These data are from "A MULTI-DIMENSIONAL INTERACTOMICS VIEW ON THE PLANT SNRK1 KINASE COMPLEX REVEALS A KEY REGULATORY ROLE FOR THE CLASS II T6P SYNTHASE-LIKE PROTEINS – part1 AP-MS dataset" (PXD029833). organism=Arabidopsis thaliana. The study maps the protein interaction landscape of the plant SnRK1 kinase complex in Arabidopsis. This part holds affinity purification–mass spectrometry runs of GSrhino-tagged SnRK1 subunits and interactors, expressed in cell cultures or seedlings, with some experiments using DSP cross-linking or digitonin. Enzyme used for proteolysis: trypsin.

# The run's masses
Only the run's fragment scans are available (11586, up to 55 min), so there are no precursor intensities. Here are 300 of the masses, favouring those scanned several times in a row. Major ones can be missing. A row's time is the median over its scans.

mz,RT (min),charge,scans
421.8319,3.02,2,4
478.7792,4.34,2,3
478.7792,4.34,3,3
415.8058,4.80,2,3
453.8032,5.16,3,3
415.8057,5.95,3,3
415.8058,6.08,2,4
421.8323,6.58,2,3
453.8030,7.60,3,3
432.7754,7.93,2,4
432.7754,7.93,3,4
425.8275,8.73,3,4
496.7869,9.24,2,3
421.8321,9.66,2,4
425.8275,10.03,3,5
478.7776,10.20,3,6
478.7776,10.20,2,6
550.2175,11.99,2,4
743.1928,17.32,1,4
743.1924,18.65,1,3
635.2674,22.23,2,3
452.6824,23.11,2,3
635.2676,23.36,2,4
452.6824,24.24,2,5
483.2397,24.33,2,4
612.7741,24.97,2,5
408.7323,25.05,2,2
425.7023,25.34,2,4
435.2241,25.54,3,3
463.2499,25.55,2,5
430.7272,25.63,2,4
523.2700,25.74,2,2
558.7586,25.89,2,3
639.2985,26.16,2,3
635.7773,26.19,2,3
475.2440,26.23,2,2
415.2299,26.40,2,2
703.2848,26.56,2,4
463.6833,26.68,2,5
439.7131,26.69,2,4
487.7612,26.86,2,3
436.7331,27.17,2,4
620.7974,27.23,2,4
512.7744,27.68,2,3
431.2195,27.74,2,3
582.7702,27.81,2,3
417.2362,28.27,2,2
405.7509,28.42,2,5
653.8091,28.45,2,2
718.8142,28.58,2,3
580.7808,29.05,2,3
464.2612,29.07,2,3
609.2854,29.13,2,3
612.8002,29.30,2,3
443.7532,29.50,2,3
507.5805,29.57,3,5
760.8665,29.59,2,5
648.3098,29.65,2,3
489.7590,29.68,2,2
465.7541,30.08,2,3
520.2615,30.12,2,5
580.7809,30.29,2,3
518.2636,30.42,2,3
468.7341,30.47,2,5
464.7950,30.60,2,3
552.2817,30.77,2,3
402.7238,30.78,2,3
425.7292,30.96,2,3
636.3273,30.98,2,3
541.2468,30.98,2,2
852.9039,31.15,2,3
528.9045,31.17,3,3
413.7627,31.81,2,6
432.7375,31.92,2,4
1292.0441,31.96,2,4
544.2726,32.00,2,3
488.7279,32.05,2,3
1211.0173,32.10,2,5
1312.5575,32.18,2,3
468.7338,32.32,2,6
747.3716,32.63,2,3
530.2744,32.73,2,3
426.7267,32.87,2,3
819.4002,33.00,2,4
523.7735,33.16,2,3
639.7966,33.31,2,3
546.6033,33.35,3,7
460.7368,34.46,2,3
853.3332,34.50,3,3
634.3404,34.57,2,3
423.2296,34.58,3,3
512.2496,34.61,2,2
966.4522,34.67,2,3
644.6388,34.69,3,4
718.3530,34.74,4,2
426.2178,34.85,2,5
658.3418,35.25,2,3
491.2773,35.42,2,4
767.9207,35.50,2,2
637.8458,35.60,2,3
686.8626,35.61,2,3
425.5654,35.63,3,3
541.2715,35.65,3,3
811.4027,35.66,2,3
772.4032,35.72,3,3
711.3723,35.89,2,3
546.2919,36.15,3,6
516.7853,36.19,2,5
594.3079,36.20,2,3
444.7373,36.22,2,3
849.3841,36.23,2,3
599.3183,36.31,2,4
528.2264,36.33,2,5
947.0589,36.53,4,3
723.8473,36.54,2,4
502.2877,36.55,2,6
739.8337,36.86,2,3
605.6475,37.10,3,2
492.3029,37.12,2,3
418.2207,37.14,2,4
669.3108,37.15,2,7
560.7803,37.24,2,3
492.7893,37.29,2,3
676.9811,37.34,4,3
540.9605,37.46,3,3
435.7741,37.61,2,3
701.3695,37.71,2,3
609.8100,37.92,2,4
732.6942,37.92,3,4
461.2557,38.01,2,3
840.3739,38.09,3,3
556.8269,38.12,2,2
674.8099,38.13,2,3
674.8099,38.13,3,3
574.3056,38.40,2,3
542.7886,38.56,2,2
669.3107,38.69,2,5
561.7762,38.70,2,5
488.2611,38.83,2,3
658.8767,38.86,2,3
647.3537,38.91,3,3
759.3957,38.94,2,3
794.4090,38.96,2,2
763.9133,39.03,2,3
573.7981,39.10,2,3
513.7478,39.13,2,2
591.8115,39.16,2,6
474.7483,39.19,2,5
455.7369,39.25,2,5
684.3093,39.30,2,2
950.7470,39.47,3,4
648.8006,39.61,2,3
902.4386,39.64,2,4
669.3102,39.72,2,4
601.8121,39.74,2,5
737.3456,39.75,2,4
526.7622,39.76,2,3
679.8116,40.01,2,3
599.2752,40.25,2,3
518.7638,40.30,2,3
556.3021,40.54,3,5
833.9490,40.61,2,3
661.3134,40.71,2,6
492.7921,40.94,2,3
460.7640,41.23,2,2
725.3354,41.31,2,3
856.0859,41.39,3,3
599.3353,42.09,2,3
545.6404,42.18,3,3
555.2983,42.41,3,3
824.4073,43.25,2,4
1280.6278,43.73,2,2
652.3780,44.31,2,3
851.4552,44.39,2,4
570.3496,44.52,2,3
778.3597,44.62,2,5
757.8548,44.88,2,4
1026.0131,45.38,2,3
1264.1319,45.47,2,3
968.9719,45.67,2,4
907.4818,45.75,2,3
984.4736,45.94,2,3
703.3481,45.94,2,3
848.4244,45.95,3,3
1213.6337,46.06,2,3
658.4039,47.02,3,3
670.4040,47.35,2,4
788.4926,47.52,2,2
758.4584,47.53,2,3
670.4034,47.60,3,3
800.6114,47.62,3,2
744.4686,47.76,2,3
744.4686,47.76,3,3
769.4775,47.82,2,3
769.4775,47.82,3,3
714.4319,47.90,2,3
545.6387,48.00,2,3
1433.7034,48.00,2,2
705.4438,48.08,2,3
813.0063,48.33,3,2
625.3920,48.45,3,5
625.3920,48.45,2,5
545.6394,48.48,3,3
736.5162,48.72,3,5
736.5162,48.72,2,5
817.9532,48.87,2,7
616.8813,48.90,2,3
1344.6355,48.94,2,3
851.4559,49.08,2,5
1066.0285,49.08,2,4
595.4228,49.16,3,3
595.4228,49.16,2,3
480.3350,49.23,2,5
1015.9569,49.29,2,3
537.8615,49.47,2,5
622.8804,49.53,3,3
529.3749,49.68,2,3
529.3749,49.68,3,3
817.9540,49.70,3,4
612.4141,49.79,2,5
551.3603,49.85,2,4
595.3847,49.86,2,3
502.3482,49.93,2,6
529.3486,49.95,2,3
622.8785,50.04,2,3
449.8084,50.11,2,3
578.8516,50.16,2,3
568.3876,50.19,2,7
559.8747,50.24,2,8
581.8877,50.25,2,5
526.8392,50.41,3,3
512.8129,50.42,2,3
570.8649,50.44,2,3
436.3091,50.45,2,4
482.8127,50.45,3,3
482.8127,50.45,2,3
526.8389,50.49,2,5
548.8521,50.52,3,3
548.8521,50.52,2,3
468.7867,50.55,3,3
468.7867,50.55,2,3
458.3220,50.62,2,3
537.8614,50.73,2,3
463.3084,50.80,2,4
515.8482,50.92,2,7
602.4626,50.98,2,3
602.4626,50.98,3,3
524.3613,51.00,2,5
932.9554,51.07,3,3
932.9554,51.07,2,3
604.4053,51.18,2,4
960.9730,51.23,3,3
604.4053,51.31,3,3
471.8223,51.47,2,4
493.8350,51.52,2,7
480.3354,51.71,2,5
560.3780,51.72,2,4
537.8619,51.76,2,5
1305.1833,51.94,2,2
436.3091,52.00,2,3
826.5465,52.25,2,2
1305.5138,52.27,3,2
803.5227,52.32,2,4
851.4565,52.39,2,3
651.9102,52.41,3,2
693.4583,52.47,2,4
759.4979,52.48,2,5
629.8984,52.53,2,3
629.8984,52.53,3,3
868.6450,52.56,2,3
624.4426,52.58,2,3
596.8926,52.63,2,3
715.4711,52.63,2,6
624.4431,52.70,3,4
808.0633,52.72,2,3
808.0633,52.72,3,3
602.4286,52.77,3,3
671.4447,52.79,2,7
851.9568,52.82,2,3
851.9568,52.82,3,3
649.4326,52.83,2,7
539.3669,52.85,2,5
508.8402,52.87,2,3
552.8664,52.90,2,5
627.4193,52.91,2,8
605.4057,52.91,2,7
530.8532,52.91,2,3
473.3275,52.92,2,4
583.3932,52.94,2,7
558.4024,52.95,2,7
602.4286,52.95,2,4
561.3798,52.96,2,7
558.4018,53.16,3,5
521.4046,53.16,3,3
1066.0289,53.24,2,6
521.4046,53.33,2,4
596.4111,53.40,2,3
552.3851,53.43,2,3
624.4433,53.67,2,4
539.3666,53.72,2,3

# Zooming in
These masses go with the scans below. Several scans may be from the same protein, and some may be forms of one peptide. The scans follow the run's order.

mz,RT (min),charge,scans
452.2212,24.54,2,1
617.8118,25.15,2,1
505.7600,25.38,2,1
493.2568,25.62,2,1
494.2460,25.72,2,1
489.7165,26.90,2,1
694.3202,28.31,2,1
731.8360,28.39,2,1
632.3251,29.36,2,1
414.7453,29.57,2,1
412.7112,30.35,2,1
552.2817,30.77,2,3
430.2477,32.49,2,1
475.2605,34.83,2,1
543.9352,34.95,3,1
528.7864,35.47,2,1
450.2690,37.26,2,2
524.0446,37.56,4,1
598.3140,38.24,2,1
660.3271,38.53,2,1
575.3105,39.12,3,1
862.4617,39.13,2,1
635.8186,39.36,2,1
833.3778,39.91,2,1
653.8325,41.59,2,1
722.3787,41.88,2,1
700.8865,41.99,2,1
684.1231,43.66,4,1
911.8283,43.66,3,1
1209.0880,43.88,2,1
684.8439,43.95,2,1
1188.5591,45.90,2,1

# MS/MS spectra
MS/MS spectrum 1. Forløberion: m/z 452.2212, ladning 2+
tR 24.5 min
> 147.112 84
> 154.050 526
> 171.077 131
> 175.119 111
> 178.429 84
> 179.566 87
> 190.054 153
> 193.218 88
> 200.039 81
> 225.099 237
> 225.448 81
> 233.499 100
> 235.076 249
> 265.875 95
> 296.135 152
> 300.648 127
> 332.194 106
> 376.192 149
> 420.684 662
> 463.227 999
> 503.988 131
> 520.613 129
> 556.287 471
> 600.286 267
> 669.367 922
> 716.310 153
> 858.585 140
Peak identities: 147.112 y1 +K, 332.194 y3 +AN, 556.287 y5 +SH, 669.367 y6 +I, 235.076 b2 +SM(+15.99), 171.077 b2-CH4SO, 296.135 internal SHA
Rank 1: SM(+15.99)ISHANK
Posterior probability: 0.95
Protein: DUF7798 domain-containing protein (At2g15860, A0A178VMJ6)

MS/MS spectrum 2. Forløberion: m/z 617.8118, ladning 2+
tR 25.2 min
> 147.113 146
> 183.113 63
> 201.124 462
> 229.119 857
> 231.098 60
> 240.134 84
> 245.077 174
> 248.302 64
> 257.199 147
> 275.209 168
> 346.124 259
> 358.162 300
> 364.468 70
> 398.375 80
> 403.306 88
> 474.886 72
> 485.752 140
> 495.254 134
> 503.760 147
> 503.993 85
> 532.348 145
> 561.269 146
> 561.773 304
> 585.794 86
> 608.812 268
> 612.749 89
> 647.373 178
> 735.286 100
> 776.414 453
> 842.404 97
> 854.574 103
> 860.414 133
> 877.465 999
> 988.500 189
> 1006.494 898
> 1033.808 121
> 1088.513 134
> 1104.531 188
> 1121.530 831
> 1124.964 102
Peak identities: 147.113 y1 +K, 275.209 y2 +K, 403.306 y3 +K, 532.348 y4 +E, 647.373 y5 +D, 776.414 y6 +E, 877.465 y7 +T, 503.760 y8++ +E, 1121.530 y9 +D, 561.269 y9++, 229.119 b2 +LD, 358.162 b3 +E, 1088.513 b9, 257.199 y2-H2O, 988.500 y8-H2O, 201.124 a2, 608.812 parent-H2O++, 231.098 internal ET, 245.077 internal DE, 346.124 internal DET
Rank 1: LDETEDEKKK
Posterior probability: 0.99
Protein: Heat shock protein 90-3 (HSP90-3, P51818) (or a close relative)

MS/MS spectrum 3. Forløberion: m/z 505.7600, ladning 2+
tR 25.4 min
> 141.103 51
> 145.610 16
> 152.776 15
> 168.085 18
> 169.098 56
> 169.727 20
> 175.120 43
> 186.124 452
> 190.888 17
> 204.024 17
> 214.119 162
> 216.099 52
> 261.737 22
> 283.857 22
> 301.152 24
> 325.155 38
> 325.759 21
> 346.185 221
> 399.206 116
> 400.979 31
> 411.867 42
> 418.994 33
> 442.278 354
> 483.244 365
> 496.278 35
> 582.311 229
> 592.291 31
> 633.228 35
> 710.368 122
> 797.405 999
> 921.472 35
Peak identities: 175.120 y1 +R, 346.185 y3 +GN, 483.244 y4 +H, 582.311 y5 +V, 710.368 y6 +Q, 797.405 y7 +S, 399.206 y7++, 214.119 b2 +NV, 301.152 b3 +S, 186.124 a2, 216.099 internal SQ
Rank 1: NVSQVHGNR
Posterior probability: 0.99
Protein: Calmodulin-binding transcription activator 1 (CAMTA1, Q9FY74)

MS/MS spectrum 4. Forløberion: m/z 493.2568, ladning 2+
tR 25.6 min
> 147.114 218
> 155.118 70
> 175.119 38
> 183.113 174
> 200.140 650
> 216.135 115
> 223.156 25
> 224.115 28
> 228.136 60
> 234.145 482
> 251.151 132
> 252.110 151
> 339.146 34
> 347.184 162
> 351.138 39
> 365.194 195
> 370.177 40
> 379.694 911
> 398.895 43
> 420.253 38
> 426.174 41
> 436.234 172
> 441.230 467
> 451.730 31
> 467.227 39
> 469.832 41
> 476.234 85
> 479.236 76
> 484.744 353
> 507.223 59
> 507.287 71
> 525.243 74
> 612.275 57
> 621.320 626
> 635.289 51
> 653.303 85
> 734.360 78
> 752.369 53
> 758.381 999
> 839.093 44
Peak identities: 147.114 y1 +K, 234.145 y2 +S, 420.253 y4 +SV, 507.287 y5 +S, 621.320 y6 +N, 758.381 y7 +H, 379.694 y7++, 436.234 y8++ +L, 228.136 b2 +NL, 365.194 b3 +H, 479.236 b4 +N, 653.303 b6 +SS, 752.369 b7 +V, 216.135 y2-H2O, 347.184 b3-H2O, 635.289 b6-H2O, 734.360 b7-H2O, 200.140 a2, 484.744 parent-NH3++, 223.156 internal LH-CO, 224.115 internal HN-CO, 251.151 internal LH, 252.110 internal HN, 426.174 internal HNSS
Rank 1: NLHNSSVSK
Posterior probability: 0.99
Protein: DUF7798 domain-containing protein (At2g15860, A0A178VMJ6)

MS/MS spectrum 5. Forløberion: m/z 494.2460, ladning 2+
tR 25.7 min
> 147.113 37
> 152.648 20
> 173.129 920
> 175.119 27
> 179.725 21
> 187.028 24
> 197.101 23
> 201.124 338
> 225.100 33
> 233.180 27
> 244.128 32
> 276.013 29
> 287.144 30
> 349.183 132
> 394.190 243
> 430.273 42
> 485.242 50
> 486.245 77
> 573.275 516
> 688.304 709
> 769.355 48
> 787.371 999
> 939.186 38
Peak identities: 175.119 y1 +R, 349.183 y3 +SS, 486.245 y4 +H, 573.275 y5 +S, 287.144 y5++, 688.304 y6 +D, 787.371 y7 +V, 394.190 y7++, 201.124 b2 +TV, 769.355 y7-H2O, 173.129 a2, 485.242 parent-H2O++, 225.100 internal SH
Rank 1: TVVDSHSSR
Posterior probability: 0.99
Protein: ATP-dependent helicase BRM (BRM, Q6EVK6)

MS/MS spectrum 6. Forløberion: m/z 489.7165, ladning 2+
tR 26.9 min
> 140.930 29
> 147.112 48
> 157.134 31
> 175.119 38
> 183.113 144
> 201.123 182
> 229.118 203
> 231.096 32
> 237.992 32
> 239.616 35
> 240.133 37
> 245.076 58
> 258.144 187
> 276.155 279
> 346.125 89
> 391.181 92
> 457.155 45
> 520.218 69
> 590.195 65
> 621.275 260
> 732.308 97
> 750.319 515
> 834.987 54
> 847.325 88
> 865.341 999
Compared with scan 2, this peptide measures about 256.19 Da lighter. The peaks in common include that scan's b2 and y1. Shifted by that mass: that scan's y4 to 276.155 (y2 here), y5 to 391.181 (y3 here), y6 to 520.218 (y4 here), y7 to 621.275 (y5 here), y9 to 865.341 (y7 here).
Peak identities: 147.112 y1 +K, 276.155 y2 +E, 391.181 y3 +D, 520.218 y4 +E, 621.275 y5 +T, 750.319 y6 +E, 865.341 y7 +D, 229.118 b2 +LD, 258.144 y2-H2O, 732.308 y6-H2O, 847.325 y7-H2O, 201.123 a2, 231.096 internal ET, 245.076 internal DE, 346.125 internal DET
Rank 1: LDETEDEK
Posterior probability: 0.99
Protein: Heat shock protein 90-3 (HSP90-3, P51818) (or a close relative)

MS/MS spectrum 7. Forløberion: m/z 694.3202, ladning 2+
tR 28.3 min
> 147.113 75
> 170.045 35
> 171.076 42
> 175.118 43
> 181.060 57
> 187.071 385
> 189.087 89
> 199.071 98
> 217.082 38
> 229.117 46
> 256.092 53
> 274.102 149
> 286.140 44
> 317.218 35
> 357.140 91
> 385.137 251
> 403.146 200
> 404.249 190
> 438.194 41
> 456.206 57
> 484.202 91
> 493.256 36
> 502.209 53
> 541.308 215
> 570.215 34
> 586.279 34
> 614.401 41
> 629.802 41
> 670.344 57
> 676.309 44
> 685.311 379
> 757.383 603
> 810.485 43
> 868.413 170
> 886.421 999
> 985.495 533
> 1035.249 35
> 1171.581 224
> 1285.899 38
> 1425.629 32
Peak identities: 147.113 y1 +K, 317.218 y3 +GL, 404.249 y4 +S, 541.308 y5 +H, 670.344 y6 +E, 757.383 y7 +S, 886.421 y8 +E, 985.495 y9 +V, 493.256 y9++, 1171.581 y11 +GE, 586.279 y11++, 629.802 y12++ +S, 217.082 b2 +ES, 274.102 b3 +G, 403.146 b4 +E, 502.209 b5 +V, 868.413 y8-H2O, 199.071 b2-H2O, 256.092 b3-H2O, 385.137 b4-H2O, 484.202 b5-H2O, 189.087 a2, 685.311 parent-H2O++, 187.071 internal GE, 229.117 internal EV, 286.140 internal GEV
Rank 1: ESGEVESEHSGLK
Posterior probability: 0.99
Protein: Cleavage and polyadenylation specificity factor subunit 3-I (CPSF73-I, Q9C952)

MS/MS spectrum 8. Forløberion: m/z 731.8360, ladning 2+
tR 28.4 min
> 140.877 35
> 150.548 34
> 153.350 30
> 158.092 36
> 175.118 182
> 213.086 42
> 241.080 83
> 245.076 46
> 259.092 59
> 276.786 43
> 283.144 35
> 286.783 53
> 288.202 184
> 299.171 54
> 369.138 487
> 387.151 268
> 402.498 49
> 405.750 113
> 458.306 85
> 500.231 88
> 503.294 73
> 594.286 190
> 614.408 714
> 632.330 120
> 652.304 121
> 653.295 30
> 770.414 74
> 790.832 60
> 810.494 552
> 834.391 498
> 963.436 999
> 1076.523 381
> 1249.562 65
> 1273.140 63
Peak identities: 175.118 y1 +R, 503.294 y4 +AKE, 632.330 y5 +E, 834.391 y7 +SD, 963.436 y8 +E, 1076.523 y9 +I, 259.092 b2 +EE, 387.151 b3 +Q, 500.231 b4 +I, 158.092 y1-NH3, 594.286 y10-NH3++, 241.080 b2-H2O, 369.138 b3-H2O, 245.076 internal DE
Rank 1: EEQIESDEAKER
Posterior probability: 0.99
Protein: FCS-Like Zinc finger 3 (FLZ3, O80506)

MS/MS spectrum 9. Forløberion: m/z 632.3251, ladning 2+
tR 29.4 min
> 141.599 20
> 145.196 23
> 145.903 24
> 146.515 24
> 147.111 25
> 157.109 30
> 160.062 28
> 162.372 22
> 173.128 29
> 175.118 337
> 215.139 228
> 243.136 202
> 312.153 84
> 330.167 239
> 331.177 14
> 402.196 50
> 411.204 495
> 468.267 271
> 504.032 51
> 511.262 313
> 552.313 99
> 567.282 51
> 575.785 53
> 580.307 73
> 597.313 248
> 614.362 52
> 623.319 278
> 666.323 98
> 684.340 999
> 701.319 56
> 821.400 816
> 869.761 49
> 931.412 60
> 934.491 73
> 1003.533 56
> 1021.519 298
Peak identities: 175.118 y1 +R, 468.267 y4 +GVH, 597.313 y5 +E, 684.340 y6 +S, 821.400 y7 +H, 411.204 y7++, 934.491 y8 +L, 1021.519 y9 +S, 511.262 y9++, 575.785 y10++ +E, 243.136 b2 +LE, 330.167 b3 +S, 580.307 b5 +LH, 157.109 y1-H2O, 666.323 y6-H2O, 402.196 y7-H2O++, 312.153 b3-H2O, 215.139 a2, 552.313 a5, 623.319 parent-H2O++
Rank 1: LESLHSEGVHR
Posterior probability: 0.99
Protein: DUF7798 domain-containing protein (At2g15860, A0A178VMJ6)

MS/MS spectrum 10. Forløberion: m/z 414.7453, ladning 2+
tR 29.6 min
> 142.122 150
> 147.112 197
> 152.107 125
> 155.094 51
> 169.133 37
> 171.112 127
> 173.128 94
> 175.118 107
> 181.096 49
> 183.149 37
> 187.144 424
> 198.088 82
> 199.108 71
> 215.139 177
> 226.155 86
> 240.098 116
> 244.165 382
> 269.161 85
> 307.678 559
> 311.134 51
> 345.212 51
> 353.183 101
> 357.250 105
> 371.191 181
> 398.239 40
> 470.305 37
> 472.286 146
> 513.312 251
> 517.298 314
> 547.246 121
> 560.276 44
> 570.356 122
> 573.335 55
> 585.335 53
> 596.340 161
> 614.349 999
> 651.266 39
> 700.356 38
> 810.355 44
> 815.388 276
Peak identities: 147.112 y1 +K, 244.165 y2 +P, 345.212 y3 +T, 517.298 y5 +TA, 614.349 y6 +P, 307.678 y6++, 215.139 b2 +LT, 226.155 y2-H2O, 398.239 y4-H2O, 596.340 y6-H2O, 187.144 a2, 171.112 internal TP-CO, 181.096 internal TP-H2O, 199.108 internal TP, 371.191 internal TPTA
Rank 1: LTPTATPK
Posterior probability: 0.99
Protein: hypothetical protein (At1g16520, A0A178W1A5)

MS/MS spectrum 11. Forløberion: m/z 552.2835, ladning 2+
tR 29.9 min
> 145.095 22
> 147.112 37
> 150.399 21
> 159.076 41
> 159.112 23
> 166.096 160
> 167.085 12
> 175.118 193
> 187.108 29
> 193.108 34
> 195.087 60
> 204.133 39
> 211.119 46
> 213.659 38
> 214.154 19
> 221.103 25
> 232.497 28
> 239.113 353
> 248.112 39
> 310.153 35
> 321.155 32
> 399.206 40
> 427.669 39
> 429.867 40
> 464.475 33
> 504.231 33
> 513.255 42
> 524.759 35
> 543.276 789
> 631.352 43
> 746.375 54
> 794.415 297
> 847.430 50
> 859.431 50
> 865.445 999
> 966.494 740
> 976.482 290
Peak identities: 175.118 y1 +R, 794.415 y7, 865.445 y8 +A, 966.494 y9 +T, 239.113 b2 +HT, 310.153 b3 +A, 847.430 y8-H2O, 221.103 b2-H2O, 211.119 a2, 543.276 parent-H2O++, 159.112 internal SV-CO, 187.108 internal SV
Rank 1: HTAGSVYNVR
Posterior probability: 0.90
Protein: Probable RNA helicase SDE3 (SDE3, Q8GYD9)

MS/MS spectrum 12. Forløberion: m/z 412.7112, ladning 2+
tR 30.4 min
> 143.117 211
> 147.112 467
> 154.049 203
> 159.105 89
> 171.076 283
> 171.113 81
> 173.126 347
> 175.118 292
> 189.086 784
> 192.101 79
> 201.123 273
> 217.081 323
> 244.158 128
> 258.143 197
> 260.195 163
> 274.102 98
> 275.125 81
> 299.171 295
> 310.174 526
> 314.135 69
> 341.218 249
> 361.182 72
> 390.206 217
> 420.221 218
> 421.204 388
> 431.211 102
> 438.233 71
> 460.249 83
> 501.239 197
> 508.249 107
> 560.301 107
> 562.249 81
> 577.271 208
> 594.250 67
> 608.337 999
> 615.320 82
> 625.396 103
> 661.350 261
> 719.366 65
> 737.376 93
Peak identities: 147.112 y1 +K, 310.174 y2 +Y, 438.233 y3 +Q, 608.337 y5 +GI, 737.376 y6 +E, 217.081 b2 +SE, 274.102 b3 +G, 420.221 y3-H2O, 421.204 y3-NH3, 719.366 y6-H2O, 189.086 a2, 143.117 internal GI-CO, 171.113 internal GI, 299.171 internal GIQ
Rank 1: SEGIQYK
Posterior probability: 0.99
Protein: AP-1 complex subunit mu-2 (AP1M2, O22715)

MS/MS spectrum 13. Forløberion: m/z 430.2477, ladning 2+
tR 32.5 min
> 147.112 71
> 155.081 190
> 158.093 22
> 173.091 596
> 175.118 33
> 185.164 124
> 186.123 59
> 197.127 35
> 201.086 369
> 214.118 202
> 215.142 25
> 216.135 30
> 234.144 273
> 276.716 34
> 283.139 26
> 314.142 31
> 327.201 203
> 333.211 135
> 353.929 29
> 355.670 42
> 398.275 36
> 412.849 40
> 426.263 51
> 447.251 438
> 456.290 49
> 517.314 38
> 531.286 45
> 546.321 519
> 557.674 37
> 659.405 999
Peak identities: 147.112 y1 +K, 234.144 y2 +S, 333.211 y3 +V, 447.251 y4 +N, 546.321 y5 +V, 659.405 y6 +I, 201.086 b2 +AE, 216.135 y2-H2O, 173.091 a2, 186.123 internal VN-CO, 214.118 internal VN, 327.201 internal IVN
Rank 1: AEIVNVSK
Posterior probability: 0.99
Protein: Mutator-like transposase (A0MEZ6)

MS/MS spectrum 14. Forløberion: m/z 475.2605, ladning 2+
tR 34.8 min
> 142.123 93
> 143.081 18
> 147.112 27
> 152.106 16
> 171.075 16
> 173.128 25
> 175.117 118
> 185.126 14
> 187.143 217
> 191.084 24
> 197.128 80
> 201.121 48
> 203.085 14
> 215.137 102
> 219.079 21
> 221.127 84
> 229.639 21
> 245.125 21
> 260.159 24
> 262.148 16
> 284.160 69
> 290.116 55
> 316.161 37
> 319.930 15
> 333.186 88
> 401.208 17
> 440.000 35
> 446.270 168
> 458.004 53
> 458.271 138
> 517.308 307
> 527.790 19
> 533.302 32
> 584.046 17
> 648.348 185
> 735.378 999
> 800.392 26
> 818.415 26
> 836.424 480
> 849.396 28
Peak identities: 175.117 y1 +R, 262.148 y2 +S, 333.186 y3 +A, 446.270 y4 +I, 517.308 y5 +A, 648.348 y6 +M, 735.378 y7 +S, 836.424 y8 +T, 215.137 b2 +IT, 245.125 y2-NH3, 316.161 y3-NH3, 818.415 y8-H2O, 197.128 b2-H2O, 284.160 b3-H2O, 187.143 a2, 185.126 internal AI, 191.084 internal SM-CO, 203.085 internal MA, 219.079 internal SM, 290.116 internal SMA
Rank 1: ITSMAIASR
Posterior probability: 0.99
Protein: hypothetical protein (At1g16520, A0A178W1A5)

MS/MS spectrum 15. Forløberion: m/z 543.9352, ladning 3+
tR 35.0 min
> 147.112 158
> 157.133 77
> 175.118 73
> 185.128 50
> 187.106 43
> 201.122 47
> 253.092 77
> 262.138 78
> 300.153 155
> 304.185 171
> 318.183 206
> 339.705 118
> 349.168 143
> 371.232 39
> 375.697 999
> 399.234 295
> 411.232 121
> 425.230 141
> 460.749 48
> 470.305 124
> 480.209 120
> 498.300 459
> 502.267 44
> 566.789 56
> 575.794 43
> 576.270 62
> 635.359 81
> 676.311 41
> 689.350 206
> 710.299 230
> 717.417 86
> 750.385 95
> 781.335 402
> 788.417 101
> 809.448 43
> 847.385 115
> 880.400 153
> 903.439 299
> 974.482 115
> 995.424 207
Peak identities: 147.112 y1 +K, 262.138 y2 +D, 349.168 y3 +S, 480.209 y4 +M, 710.299 y6 +TE, 781.335 y7 +A, 880.400 y8 +V, 995.424 y9 +D, 399.234 b3 +RLE, 498.300 b4 +V, 635.359 b5 +H, 318.183 b5++, 750.385 b6 +D, 375.697 b6++, 425.230 b7++ +V, 460.749 b8++ +A, 575.794 b10++ +TE, 502.267 b9-H2O++, 566.789 b10-H2O++, 676.311 b12-NH3++, 470.305 a4, 253.092 internal HD
Rank 1: RLEVHDVATEMSDK
Posterior probability: 0.99
Protein: Zinc finger CCCH domain-containing protein 19 (NERD, Q9SIV5)

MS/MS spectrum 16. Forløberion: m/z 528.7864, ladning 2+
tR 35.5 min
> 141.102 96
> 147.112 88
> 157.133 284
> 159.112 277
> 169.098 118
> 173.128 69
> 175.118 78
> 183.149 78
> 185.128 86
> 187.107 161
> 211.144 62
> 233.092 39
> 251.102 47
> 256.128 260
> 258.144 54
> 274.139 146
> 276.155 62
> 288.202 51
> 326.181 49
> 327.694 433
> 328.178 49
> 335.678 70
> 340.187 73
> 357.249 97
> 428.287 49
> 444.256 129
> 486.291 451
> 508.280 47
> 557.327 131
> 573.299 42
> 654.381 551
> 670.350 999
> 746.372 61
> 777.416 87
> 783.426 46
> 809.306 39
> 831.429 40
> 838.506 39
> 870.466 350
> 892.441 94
Peak identities: 175.118 y1 +R, 444.256 y4 +TPA, 573.299 y5 +E, 670.350 y6 +P, 335.678 y6++, 783.426 y7 +I, 870.466 y8 +S, 187.107 b2 +SV, 274.139 b3 +S, 326.181 y3-NH3, 169.098 b2-H2O, 256.128 b3-H2O, 159.112 a2, 183.149 internal IP-CO, 211.144 internal IP, 340.187 internal IPE
Rank 1: SVSIPETPAR
Posterior probability: 0.99
Protein: Zinc finger CCCH domain-containing protein 19 (NERD, Q9SIV5)
Looks chimeric with: YDGYEAPIK (2+), giving 147.112 y1, 357.249 y3, 428.287 y4, 557.327 y5, 777.416 y7, 892.441 y8

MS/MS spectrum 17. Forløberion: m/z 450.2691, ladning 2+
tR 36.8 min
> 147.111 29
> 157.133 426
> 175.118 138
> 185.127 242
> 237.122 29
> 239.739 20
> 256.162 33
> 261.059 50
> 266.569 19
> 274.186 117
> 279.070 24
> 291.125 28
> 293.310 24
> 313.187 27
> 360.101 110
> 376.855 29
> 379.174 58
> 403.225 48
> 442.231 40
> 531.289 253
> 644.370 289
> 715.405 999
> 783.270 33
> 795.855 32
Peak identities: 175.118 y1 +R, 274.186 y2 +V, 403.225 y3 +E, 531.289 y4 +Q, 644.370 y5 +L, 715.405 y6 +A, 185.127 b2 +AI, 256.162 b3 +A, 157.133 a2, 313.187 internal ALQ
Rank 1: AIALQEVR
Posterior probability: 0.99
Protein: Zinc finger CCCH domain-containing protein 19 (NERD, Q9SIV5)

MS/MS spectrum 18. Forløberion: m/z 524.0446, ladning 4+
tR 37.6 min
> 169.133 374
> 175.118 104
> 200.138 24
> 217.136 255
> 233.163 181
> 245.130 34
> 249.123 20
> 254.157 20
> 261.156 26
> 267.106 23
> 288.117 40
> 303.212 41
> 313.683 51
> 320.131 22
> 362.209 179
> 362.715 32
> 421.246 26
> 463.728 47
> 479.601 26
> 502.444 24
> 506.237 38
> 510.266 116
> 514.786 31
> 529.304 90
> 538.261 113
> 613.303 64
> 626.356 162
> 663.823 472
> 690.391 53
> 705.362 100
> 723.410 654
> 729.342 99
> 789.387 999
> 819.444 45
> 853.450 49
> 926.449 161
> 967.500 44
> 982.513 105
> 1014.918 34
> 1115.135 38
Peak identities: 175.118 y1 +R, 303.212 y2 +K, 529.304 y4 +PE, 626.356 y5 +P, 313.683 y5++, 723.410 y6 +P, 362.209 y6++, 261.156 b2 +LF, 819.444 b7-H2O, 613.303 b10-NH3++, 233.163 a2, 690.391 internal PRPPLE
Rank 1: LFEPRPPLEYKPPPEKR
Posterior probability: 0.90
Protein: U1 small nuclear ribonucleoprotein 70 kDa (RNU1, Q42404)

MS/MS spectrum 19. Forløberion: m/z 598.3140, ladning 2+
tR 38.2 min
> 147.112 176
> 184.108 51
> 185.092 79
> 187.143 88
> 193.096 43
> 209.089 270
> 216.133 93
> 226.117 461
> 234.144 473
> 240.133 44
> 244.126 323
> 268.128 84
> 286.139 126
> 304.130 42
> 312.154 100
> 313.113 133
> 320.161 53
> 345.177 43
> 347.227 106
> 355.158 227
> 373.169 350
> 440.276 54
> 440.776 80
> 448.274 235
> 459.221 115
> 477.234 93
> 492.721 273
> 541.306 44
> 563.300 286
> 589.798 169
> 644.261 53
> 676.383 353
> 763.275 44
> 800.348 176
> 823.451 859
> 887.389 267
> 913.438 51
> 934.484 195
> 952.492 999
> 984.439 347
Peak identities: 147.112 y1 +K, 234.144 y2 +S, 347.227 y3 +I, 448.274 y4 +T, 563.300 y5 +D, 676.383 y6 +L, 823.451 y7 +F, 952.492 y8 +E, 244.126 b2 +DK, 373.169 b3 +E, 934.484 y8-H2O, 226.117 b2-H2O, 355.158 b3-H2O, 216.133 a2, 345.177 a3, 589.798 parent-NH3++, 477.234 internal FLDT
Rank 1: DKEFLDTISK
Posterior probability: 0.99
Protein: Cleavage and polyadenylation specificity factor subunit 2 (CPSF100, Q9LKF9)

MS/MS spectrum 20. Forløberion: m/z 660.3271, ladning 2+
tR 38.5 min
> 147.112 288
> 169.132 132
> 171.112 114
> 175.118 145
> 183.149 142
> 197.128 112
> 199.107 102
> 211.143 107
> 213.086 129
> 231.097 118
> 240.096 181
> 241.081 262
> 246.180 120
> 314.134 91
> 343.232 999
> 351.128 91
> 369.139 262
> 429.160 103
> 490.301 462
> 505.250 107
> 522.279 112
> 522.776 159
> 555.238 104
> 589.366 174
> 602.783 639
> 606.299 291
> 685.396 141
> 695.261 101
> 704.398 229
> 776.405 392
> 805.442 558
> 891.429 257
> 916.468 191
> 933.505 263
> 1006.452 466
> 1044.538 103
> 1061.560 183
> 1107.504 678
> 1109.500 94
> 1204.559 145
Peak identities: 147.112 y1 +K, 246.180 y2 +V, 343.232 y3 +P, 490.301 y4 +F, 589.366 y5 +V, 704.398 y6 +D, 805.442 y7 +T, 933.505 y8 +Q, 1061.560 y9 +Q, 916.468 y8-NH3, 1044.538 y9-NH3, 522.279 y9-H2O++, 241.081 b2-H2O, 369.139 b3-H2O, 231.097 a2, 169.132 internal PV-CO, 197.128 internal PV
Rank 1: EEQQTDVFPVK
Posterior probability: 0.99
Protein: ATP-dependent helicase BRM (BRM, Q6EVK6)

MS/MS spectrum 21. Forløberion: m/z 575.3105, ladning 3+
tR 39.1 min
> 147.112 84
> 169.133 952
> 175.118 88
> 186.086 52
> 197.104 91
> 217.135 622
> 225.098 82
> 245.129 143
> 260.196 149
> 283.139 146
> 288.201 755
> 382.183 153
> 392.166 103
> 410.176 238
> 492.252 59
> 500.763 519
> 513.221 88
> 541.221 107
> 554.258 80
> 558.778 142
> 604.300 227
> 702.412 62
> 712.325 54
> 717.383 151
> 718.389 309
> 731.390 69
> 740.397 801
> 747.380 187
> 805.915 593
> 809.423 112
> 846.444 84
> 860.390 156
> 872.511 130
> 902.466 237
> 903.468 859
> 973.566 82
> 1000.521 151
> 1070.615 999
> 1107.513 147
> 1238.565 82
Peak identities: 147.112 y1 +K, 260.196 y2 +L, 702.412 y6, 872.511 y8 +GL, 973.566 y9 +T, 1070.615 y10 +P, 740.397 y14++, 805.915 y15++ +M, 245.129 b2 +LM, 731.390 y14-H2O++, 217.135 a2, 410.176 internal GQSH
Rank 1: LMGQSHPTGLTNNLLK
Posterior probability: 0.99
Protein: U1 small nuclear ribonucleoprotein 70 kDa (RNU1, Q42404)

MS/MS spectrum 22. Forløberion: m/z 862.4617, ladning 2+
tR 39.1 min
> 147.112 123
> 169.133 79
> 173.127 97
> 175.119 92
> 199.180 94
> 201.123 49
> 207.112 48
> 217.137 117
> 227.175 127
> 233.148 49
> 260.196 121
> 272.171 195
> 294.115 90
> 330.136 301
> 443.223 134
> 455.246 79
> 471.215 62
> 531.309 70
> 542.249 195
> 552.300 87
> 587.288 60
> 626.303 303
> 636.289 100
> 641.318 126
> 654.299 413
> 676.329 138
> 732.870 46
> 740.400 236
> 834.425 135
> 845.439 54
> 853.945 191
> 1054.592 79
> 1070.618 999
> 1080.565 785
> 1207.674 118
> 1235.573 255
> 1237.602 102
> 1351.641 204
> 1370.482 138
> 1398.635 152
The same neutral mass as scan 21, in a different charge state and at about the same time. Recurring here: scan 21's y1, y2, y10 and y14++.
Peak identities: 147.112 y1 +K, 260.196 y2 +L, 1070.618 y10, 1207.674 y11 +H, 740.400 y14++ +GQS, 654.299 b6, 1237.602 b12, 1351.641 b13 +N, 676.329 b13++, 732.870 b14++ +L, 636.289 b6-H2O, 217.137 a2, 626.303 a6, 853.945 parent-NH3++, 199.180 internal LL-CO, 227.175 internal LL, 443.223 internal LTNN
Rank 1: LMGQSHPTGLTNNLLK
Posterior probability: 0.90
Protein: U1 small nuclear ribonucleoprotein 70 kDa (RNU1, Q42404)

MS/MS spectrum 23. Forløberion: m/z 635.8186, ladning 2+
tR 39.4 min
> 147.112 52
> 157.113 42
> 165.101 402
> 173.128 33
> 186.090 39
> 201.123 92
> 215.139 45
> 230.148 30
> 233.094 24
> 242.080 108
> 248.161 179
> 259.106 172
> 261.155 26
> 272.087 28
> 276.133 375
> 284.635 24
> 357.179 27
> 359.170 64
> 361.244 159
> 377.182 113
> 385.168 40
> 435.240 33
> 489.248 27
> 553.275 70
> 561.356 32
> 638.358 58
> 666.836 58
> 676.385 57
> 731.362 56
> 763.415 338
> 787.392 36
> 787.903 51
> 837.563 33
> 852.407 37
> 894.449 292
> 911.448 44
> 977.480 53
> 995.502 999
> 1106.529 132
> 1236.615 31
Peak identities: 147.112 y1 +K, 248.161 y2 +T, 361.244 y3 +I, 561.356 y5 +SI, 676.385 y6 +D, 763.415 y7 +S, 894.449 y8 +M, 995.502 y9 +T, 276.133 b2 +FQ, 377.182 b3 +T, 230.148 y2-H2O, 977.480 y9-H2O, 489.248 y9-H2O++, 553.275 y10-H2O++, 259.106 b2-NH3, 359.170 b3-H2O, 173.128 internal SI-CO, 201.123 internal SI, 215.139 internal IT, 233.094 internal TM
Rank 1: FQTMSDSIITK
Posterior probability: 0.99
Protein: Heat shock factor-binding protein (HSBP, Q8GW48)

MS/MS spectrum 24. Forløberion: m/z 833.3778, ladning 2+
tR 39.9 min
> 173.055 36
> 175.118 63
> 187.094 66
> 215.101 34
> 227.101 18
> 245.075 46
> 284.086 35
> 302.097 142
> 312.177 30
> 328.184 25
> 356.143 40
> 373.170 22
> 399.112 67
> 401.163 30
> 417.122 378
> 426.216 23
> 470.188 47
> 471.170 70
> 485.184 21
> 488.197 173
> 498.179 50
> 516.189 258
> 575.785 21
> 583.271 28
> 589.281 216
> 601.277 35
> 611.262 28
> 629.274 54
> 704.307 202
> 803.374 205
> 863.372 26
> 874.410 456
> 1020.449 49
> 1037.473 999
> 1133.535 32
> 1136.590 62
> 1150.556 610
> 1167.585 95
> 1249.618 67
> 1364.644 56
Peak identities: 175.118 y1 +R, 312.177 y2 +H, 426.216 y3 +N, 589.281 y4 +Y, 704.307 y5 +D, 803.374 y6 +V, 874.410 y7 +A, 1037.473 y8 +Y, 1150.556 y9 +I, 575.785 y9++, 1249.618 y10 +V, 1364.644 y11 +D, 173.055 b2 +DG, 302.097 b3 +E, 417.122 b4 +D, 516.189 b5 +V, 629.274 b6 +I, 863.372 b8 +YA, 1020.449 y8-NH3, 1133.535 y9-NH3, 284.086 b3-H2O, 399.112 b4-H2O, 498.179 b5-H2O, 611.262 b6-H2O, 488.197 a5, 601.277 a6, 215.101 internal DV, 245.075 internal ED, 328.184 internal DVI, 401.163 internal GEDV
Rank 1: DGEDVIYAVDYNHR
Posterior probability: 0.99
Protein: Cleavage and polyadenylation specificity factor subunit 2 (CPSF100, Q9LKF9)

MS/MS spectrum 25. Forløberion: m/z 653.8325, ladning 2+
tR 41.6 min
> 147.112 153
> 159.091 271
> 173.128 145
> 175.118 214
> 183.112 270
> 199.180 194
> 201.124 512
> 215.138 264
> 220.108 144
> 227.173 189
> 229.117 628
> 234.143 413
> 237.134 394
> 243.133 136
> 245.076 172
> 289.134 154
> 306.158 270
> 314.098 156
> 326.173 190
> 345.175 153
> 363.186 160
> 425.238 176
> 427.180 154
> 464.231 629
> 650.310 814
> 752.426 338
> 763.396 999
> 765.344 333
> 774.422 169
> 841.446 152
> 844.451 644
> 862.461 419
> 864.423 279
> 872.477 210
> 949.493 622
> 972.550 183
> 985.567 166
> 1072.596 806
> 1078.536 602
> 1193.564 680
Peak identities: 147.112 y1 +K, 234.143 y2 +S, 363.186 y3 +E, 464.231 y4 +T, 650.310 y5 +W, 763.396 y6 +L, 862.461 y7 +V, 949.493 y8 +S, 1078.536 y9 +E, 1193.564 y10 +D, 229.117 b2 +LD, 345.175 y3-H2O, 844.451 y7-H2O, 427.180 b4-H2O, 201.124 a2, 245.076 internal DE, 159.091 imm W
Rank 1: LDESVLWTESK
Posterior probability: 0.99
Protein: Ricin B-like lectin EULS3 (EULS3, Q945P1)

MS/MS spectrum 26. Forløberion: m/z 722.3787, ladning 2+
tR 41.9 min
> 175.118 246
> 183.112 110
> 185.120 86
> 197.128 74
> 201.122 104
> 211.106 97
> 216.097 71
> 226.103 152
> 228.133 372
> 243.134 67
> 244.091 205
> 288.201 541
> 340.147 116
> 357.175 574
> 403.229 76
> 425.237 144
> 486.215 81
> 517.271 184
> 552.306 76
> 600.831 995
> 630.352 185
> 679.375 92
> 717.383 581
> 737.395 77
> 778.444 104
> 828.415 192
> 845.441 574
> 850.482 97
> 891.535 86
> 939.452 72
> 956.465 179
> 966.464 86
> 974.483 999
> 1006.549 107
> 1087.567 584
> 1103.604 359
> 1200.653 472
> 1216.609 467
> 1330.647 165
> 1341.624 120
Peak identities: 175.118 y1 +R, 288.201 y2 +L, 403.229 y3 +D, 517.271 y4 +N, 630.352 y5 +I, 717.383 y6 +S, 845.441 y7 +Q, 974.483 y8 +E, 1087.567 y9 +L, 1216.609 y10 +E, 1330.647 y11 +N, 228.133 b2 +IN, 357.175 b3 +E, 828.415 y7-NH3, 956.465 y8-H2O, 211.106 b2-NH3, 340.147 b3-NH3, 183.112 internal SI-H2O, 201.122 internal SI, 216.097 internal QS, 243.134 internal EL, 244.091 internal NE, 486.215 internal NELE
Rank 1: INELEQSINDLR
Posterior probability: 0.99
Protein: Heat shock factor-binding protein (HSBP, Q8GW48)

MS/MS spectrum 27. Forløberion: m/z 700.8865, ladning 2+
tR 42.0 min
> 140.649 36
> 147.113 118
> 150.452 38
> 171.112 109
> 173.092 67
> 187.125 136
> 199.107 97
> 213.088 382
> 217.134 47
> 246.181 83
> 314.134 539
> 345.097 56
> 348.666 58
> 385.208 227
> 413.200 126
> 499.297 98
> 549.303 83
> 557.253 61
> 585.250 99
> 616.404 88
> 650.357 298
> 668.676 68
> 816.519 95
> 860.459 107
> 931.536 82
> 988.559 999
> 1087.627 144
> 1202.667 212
Peak identities: 147.113 y1 +K, 246.181 y2 +V, 616.404 y6, 816.519 y8 +TV, 931.536 y9 +D, 988.559 y10 +G, 1087.627 y11 +V, 1202.667 y12 +D, 650.357 y13++ +P, 199.107 b2 +TP, 314.134 b3 +D, 413.200 b4 +V, 585.250 b6 +GD, 171.112 a2, 385.208 a4, 557.253 a6, 213.088 internal PD
Rank 1: TPDVGDTVSGILVK
Posterior probability: 0.99
Protein: Cleavage and polyadenylation specificity factor subunit 3-I (CPSF73-I, Q9C952)

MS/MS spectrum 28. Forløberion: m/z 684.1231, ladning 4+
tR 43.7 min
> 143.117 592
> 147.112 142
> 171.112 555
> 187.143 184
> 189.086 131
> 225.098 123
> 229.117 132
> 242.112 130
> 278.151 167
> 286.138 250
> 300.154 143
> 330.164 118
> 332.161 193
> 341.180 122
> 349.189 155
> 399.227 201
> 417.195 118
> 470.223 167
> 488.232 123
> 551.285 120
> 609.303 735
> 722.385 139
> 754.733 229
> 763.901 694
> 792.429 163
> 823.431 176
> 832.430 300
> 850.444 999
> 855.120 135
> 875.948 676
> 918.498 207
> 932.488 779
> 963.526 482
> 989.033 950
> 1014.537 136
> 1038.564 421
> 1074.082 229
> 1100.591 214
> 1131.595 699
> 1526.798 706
Peak identities: 147.112 y1 +K, 278.151 y2 +M, 349.189 y3 +A, 609.303 y5 +PY, 722.385 y6 +L, 850.444 y8 +GA, 963.526 y9 +I, 1100.591 y10 +H, 1526.798 y14, 763.901 y14++, 832.430 y15++ +H, 875.948 y16++ +S, 932.488 y17++ +L, 989.033 y18++ +L, 1038.564 y19++ +V, 1074.082 y20++ +A, 1131.595 y21++ +D, 754.733 y21+++, 792.429 y22+++ +I, 855.120 y24+++ +ST, 171.112 b2 +VA, 332.161 y3-NH3, 823.431 y15-H2O++, 341.180 b4-H2O, 143.117 a2, 189.086 internal ST, 225.098 internal SH, 229.117 internal ID, 286.138 internal DAV, 300.154 internal IDA, 330.164 internal TID, 417.195 internal STID
Rank 1: VASTIDAVLLSHPDTLHIGALPYAMK
Posterior probability: 0.99
Protein: Cleavage and polyadenylation specificity factor subunit 2 (CPSF100, Q9LKF9)

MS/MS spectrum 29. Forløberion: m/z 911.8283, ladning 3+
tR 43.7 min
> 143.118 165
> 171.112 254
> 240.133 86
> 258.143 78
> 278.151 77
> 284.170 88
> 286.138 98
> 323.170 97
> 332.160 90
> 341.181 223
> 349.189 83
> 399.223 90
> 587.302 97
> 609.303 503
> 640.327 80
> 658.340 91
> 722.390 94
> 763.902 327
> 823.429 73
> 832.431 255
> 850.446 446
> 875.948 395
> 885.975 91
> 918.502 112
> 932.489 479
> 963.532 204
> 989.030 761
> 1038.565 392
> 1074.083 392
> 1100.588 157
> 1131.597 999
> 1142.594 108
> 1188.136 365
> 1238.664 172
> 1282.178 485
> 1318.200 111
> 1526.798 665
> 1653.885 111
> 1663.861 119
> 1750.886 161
Same neutral mass as scan 28, at another charge and at about the same time. The peaks in common include scan 28's y14++, y15++, y16++, y17++, y18++, y19++, y20++ and y21++.
Peak identities: 278.151 y2 +MK, 349.189 y3 +A, 609.303 y5 +PY, 722.390 y6 +L, 850.446 y8 +GA, 963.532 y9 +I, 1100.588 y10 +H, 1526.798 y14, 763.902 y14++, 1663.861 y15 +H, 832.431 y15++, 1750.886 y16 +S, 875.948 y16++, 932.489 y17++ +L, 989.030 y18++ +L, 1038.565 y19++ +V, 1074.083 y20++ +A, 1131.597 y21++ +D, 1188.136 y22++ +I, 1238.664 y23++ +T, 1282.178 y24++ +S, 171.112 b2 +VA, 258.143 b3 +S, 587.302 b6 +TID, 658.340 b7 +A, 885.975 b17++, 332.160 y3-NH3, 823.429 y15-H2O++, 240.133 b3-H2O, 341.181 b4-H2O, 640.327 b7-H2O, 143.118 a2, 286.138 internal DAV, 399.223 internal IDAV
Rank 1: VASTIDAVLLSHPDTLHIGALPYAMK
Posterior probability: 0.99
Protein: Cleavage and polyadenylation specificity factor subunit 2 (CPSF100, Q9LKF9)

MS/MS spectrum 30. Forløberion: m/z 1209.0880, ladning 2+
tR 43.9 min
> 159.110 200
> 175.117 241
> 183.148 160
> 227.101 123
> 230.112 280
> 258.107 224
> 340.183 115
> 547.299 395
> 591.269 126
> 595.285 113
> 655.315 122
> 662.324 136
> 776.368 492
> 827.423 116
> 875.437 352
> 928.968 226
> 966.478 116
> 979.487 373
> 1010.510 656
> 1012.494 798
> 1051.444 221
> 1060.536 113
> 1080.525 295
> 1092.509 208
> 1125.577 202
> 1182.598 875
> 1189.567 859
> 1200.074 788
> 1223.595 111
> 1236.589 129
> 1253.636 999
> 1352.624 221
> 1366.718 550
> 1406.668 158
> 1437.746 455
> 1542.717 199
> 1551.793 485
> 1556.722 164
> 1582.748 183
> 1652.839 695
Peak identities: 175.117 y1 +R, 547.299 y4 +MIQ, 662.324 y5 +D, 776.368 y6 +N, 875.437 y7 +V, 1012.494 y8 +H, 1125.577 y9 +L, 1182.598 y10 +G, 1253.636 y11 +A, 1366.718 y12 +L, 1437.746 y13 +A, 1551.793 y14 +N, 1652.839 y15 +T, 928.968 y17++ +GF, 979.487 y18++ +T, 1080.525 y20++ +MA, 258.107 b3 +AAD, 1051.444 b11, 1542.717 b16, 230.112 a3, 1200.074 parent-H2O++
Rank 1: AADMATGFTNALAGLHVNDMIQR
Posterior probability: 0.99
Protein: DUF7798 domain-containing protein (At2g15860, A0A178VMJ6)

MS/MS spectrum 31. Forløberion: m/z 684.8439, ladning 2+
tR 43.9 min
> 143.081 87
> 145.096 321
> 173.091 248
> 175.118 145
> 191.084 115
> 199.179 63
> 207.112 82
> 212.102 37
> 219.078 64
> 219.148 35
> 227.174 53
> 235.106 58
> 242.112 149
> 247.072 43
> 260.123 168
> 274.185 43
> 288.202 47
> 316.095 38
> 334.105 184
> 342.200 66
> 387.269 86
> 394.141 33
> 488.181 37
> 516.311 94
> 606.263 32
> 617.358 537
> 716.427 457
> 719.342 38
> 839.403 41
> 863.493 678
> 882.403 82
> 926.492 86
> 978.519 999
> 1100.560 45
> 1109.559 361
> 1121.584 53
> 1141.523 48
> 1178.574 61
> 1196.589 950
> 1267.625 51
Peak identities: 175.118 y1 +R, 274.185 y2 +V, 387.269 y3 +L, 516.311 y4 +E, 617.358 y5 +T, 716.427 y6 +V, 863.493 y7 +F, 978.519 y8 +D, 1109.559 y9 +M, 1196.589 y10 +S, 1267.625 y11 +A, 173.091 b2 +TA, 260.123 b3 +S, 1178.574 y10-H2O, 242.112 b3-H2O, 488.181 b5-H2O, 145.096 a2, 191.084 internal SM-CO, 219.078 internal SM, 247.072 internal MD, 316.095 internal SMD-H2O, 334.105 internal SMD, 342.200 internal ELV, 394.141 internal MDF
Rank 1: TASMDFVTELVR
Posterior probability: 0.99
Protein: Importin beta-like SAD2 homolog (At3g59020, F4J738)

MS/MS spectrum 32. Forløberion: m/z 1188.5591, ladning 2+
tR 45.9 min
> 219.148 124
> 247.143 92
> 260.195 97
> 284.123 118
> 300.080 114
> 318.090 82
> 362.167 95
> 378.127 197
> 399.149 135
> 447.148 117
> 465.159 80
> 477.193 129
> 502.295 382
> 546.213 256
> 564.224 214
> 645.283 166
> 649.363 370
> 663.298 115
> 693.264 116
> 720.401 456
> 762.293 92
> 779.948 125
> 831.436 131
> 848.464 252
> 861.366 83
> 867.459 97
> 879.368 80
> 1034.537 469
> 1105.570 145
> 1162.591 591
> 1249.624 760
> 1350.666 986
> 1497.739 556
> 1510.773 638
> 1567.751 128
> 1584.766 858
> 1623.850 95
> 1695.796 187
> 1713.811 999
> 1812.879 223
Peak identities: 260.195 y2 +LK, 502.295 y5 +GNA, 649.363 y6 +F, 720.401 y7 +A, 848.464 y8 +Q, 1034.537 y9 +W, 1105.570 y10 +A, 1162.591 y11 +G, 1249.624 y12 +S, 1350.666 y13 +T, 1497.739 y14 +F, 1584.766 y15 +S, 1713.811 y16 +E, 1812.879 y17 +V, 247.143 b2 +VF, 362.167 b3 +D, 477.193 b4 +D, 564.224 b5 +S, 663.298 b6 +V, 879.368 b8 +ES, 831.436 y8-NH3, 1567.751 y15-NH3, 1695.796 y16-H2O, 546.213 b5-H2O, 645.283 b6-H2O, 861.366 b8-H2O, 219.148 a2, 300.080 internal DDS-H2O, 318.090 internal DDS, 378.127 internal FDD, 465.159 internal FDDS
Rank 1: VFDDSVESFTSGAWQAFGNALK
Posterior probability: 0.99
Protein: DUF7798 domain-containing protein (At2g15860, A0A178VMJ6)

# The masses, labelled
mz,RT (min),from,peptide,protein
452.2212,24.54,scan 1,SM(+15.99)ISHANK,DUF7798 domain-containing protein (A0A178VMJ6)
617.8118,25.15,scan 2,LDETEDEKKK,HSP90-3 (or a close relative)
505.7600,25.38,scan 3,NVSQVHGNR,CAMTA1
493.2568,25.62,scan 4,NLHNSSVSK,DUF7798 domain-containing protein (A0A178VMJ6)
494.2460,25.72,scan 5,TVVDSHSSR,BRM
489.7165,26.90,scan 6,LDETEDEK,HSP90-3 (or a close relative)
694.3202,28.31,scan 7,ESGEVESEHSGLK,CPSF73-I
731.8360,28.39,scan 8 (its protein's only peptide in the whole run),EEQIESDEAKER,FLZ3 (rests on one peptide)
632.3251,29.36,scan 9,LESLHSEGVHR,DUF7798 domain-containing protein (A0A178VMJ6)
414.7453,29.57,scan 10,LTPTATPK,hypothetical protein (A0A178W1A5)
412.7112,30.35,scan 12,SEGIQYK,AP1M2
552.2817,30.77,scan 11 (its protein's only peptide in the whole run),HTAGSVYNVR,SDE3 (rests on one peptide)
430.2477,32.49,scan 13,AEIVNVSK,Mutator-like transposase (A0MEZ6)
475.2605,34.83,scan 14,ITSMAIASR,hypothetical protein (A0A178W1A5)
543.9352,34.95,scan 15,RLEVHDVATEMSDK,NERD
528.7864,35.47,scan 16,SVSIPETPAR,NERD
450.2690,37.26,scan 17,AIALQEVR,NERD
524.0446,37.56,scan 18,LFEPRPPLEYKPPPEKR,RNU1
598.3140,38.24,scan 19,DKEFLDTISK,CPSF100
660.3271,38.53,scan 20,EEQQTDVFPVK,BRM
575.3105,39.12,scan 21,LMGQSHPTGLTNNLLK,RNU1
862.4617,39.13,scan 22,LMGQSHPTGLTNNLLK,RNU1
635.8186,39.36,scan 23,FQTMSDSIITK,HSBP
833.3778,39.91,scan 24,DGEDVIYAVDYNHR,CPSF100
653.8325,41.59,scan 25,LDESVLWTESK,EULS3
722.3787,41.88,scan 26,INELEQSINDLR,HSBP
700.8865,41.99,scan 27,TPDVGDTVSGILVK,CPSF73-I
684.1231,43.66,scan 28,VASTIDAVLLSHPDTLHIGALPYAMK,CPSF100
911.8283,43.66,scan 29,VASTIDAVLLSHPDTLHIGALPYAMK,CPSF100
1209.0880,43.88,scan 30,AADMATGFTNALAGLHVNDMIQR,DUF7798 domain-containing protein (A0A178VMJ6)
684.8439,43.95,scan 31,TASMDFVTELVR,At3g59020
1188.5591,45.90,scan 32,VFDDSVESFTSGAWQAFGNALK,DUF7798 domain-containing protein (A0A178VMJ6)

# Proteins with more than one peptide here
- Scans 1, 4, 9, 30 and 32: 5 peptides of DUF7798 domain-containing protein (At2g15860, A0A178VMJ6). These scans cover residues 139-160, 325-356, 361-371 and 389-396 of its 512 residues.
- Scans 2 and 6: 2 peptides of Heat shock protein 90-3 (HSP90-3, P51818). These scans cover residues 522-531 of its 699 residues. Each could also come from a close relative.
- Scans 5 and 20: 2 peptides of ATP-dependent helicase BRM (BRM, Q6EVK6). These scans cover residues 588-598 and 1821-1829 of its 2193 residues.
- Scans 7 and 27: 2 peptides of Cleavage and polyadenylation specificity factor subunit 3-I (CPSF73-I, Q9C952). These scans cover residues 481-494 and 659-671 of its 693 residues.
- Scans 10 and 14: 2 peptides of hypothetical protein (At1g16520, A0A178W1A5). These scans cover residues 32-40 and 194-201 of its 325 residues.
- Scans 15, 16 and 17: 3 peptides of Zinc finger CCCH domain-containing protein 19 (NERD, Q9SIV5). These scans cover residues 319-332, 1068-1075 and 1261-1270 of its 1773 residues.
- Scans 18, 21 and 22: 2 peptides of U1 small nuclear ribonucleoprotein 70 kDa (RNU1, Q42404). These scans cover residues 33-65 of its 427 residues.
- Scans 19, 24, 28 and 29: 3 peptides of Cleavage and polyadenylation specificity factor subunit 2 (CPSF100, Q9LKF9). These scans cover residues 51-76, 165-178 and 216-225 of its 739 residues.
- Scans 23 and 26: 2 peptides of Heat shock factor-binding protein (HSBP, Q8GW48). These scans cover residues 31-41 and 49-60 of its 86 residues.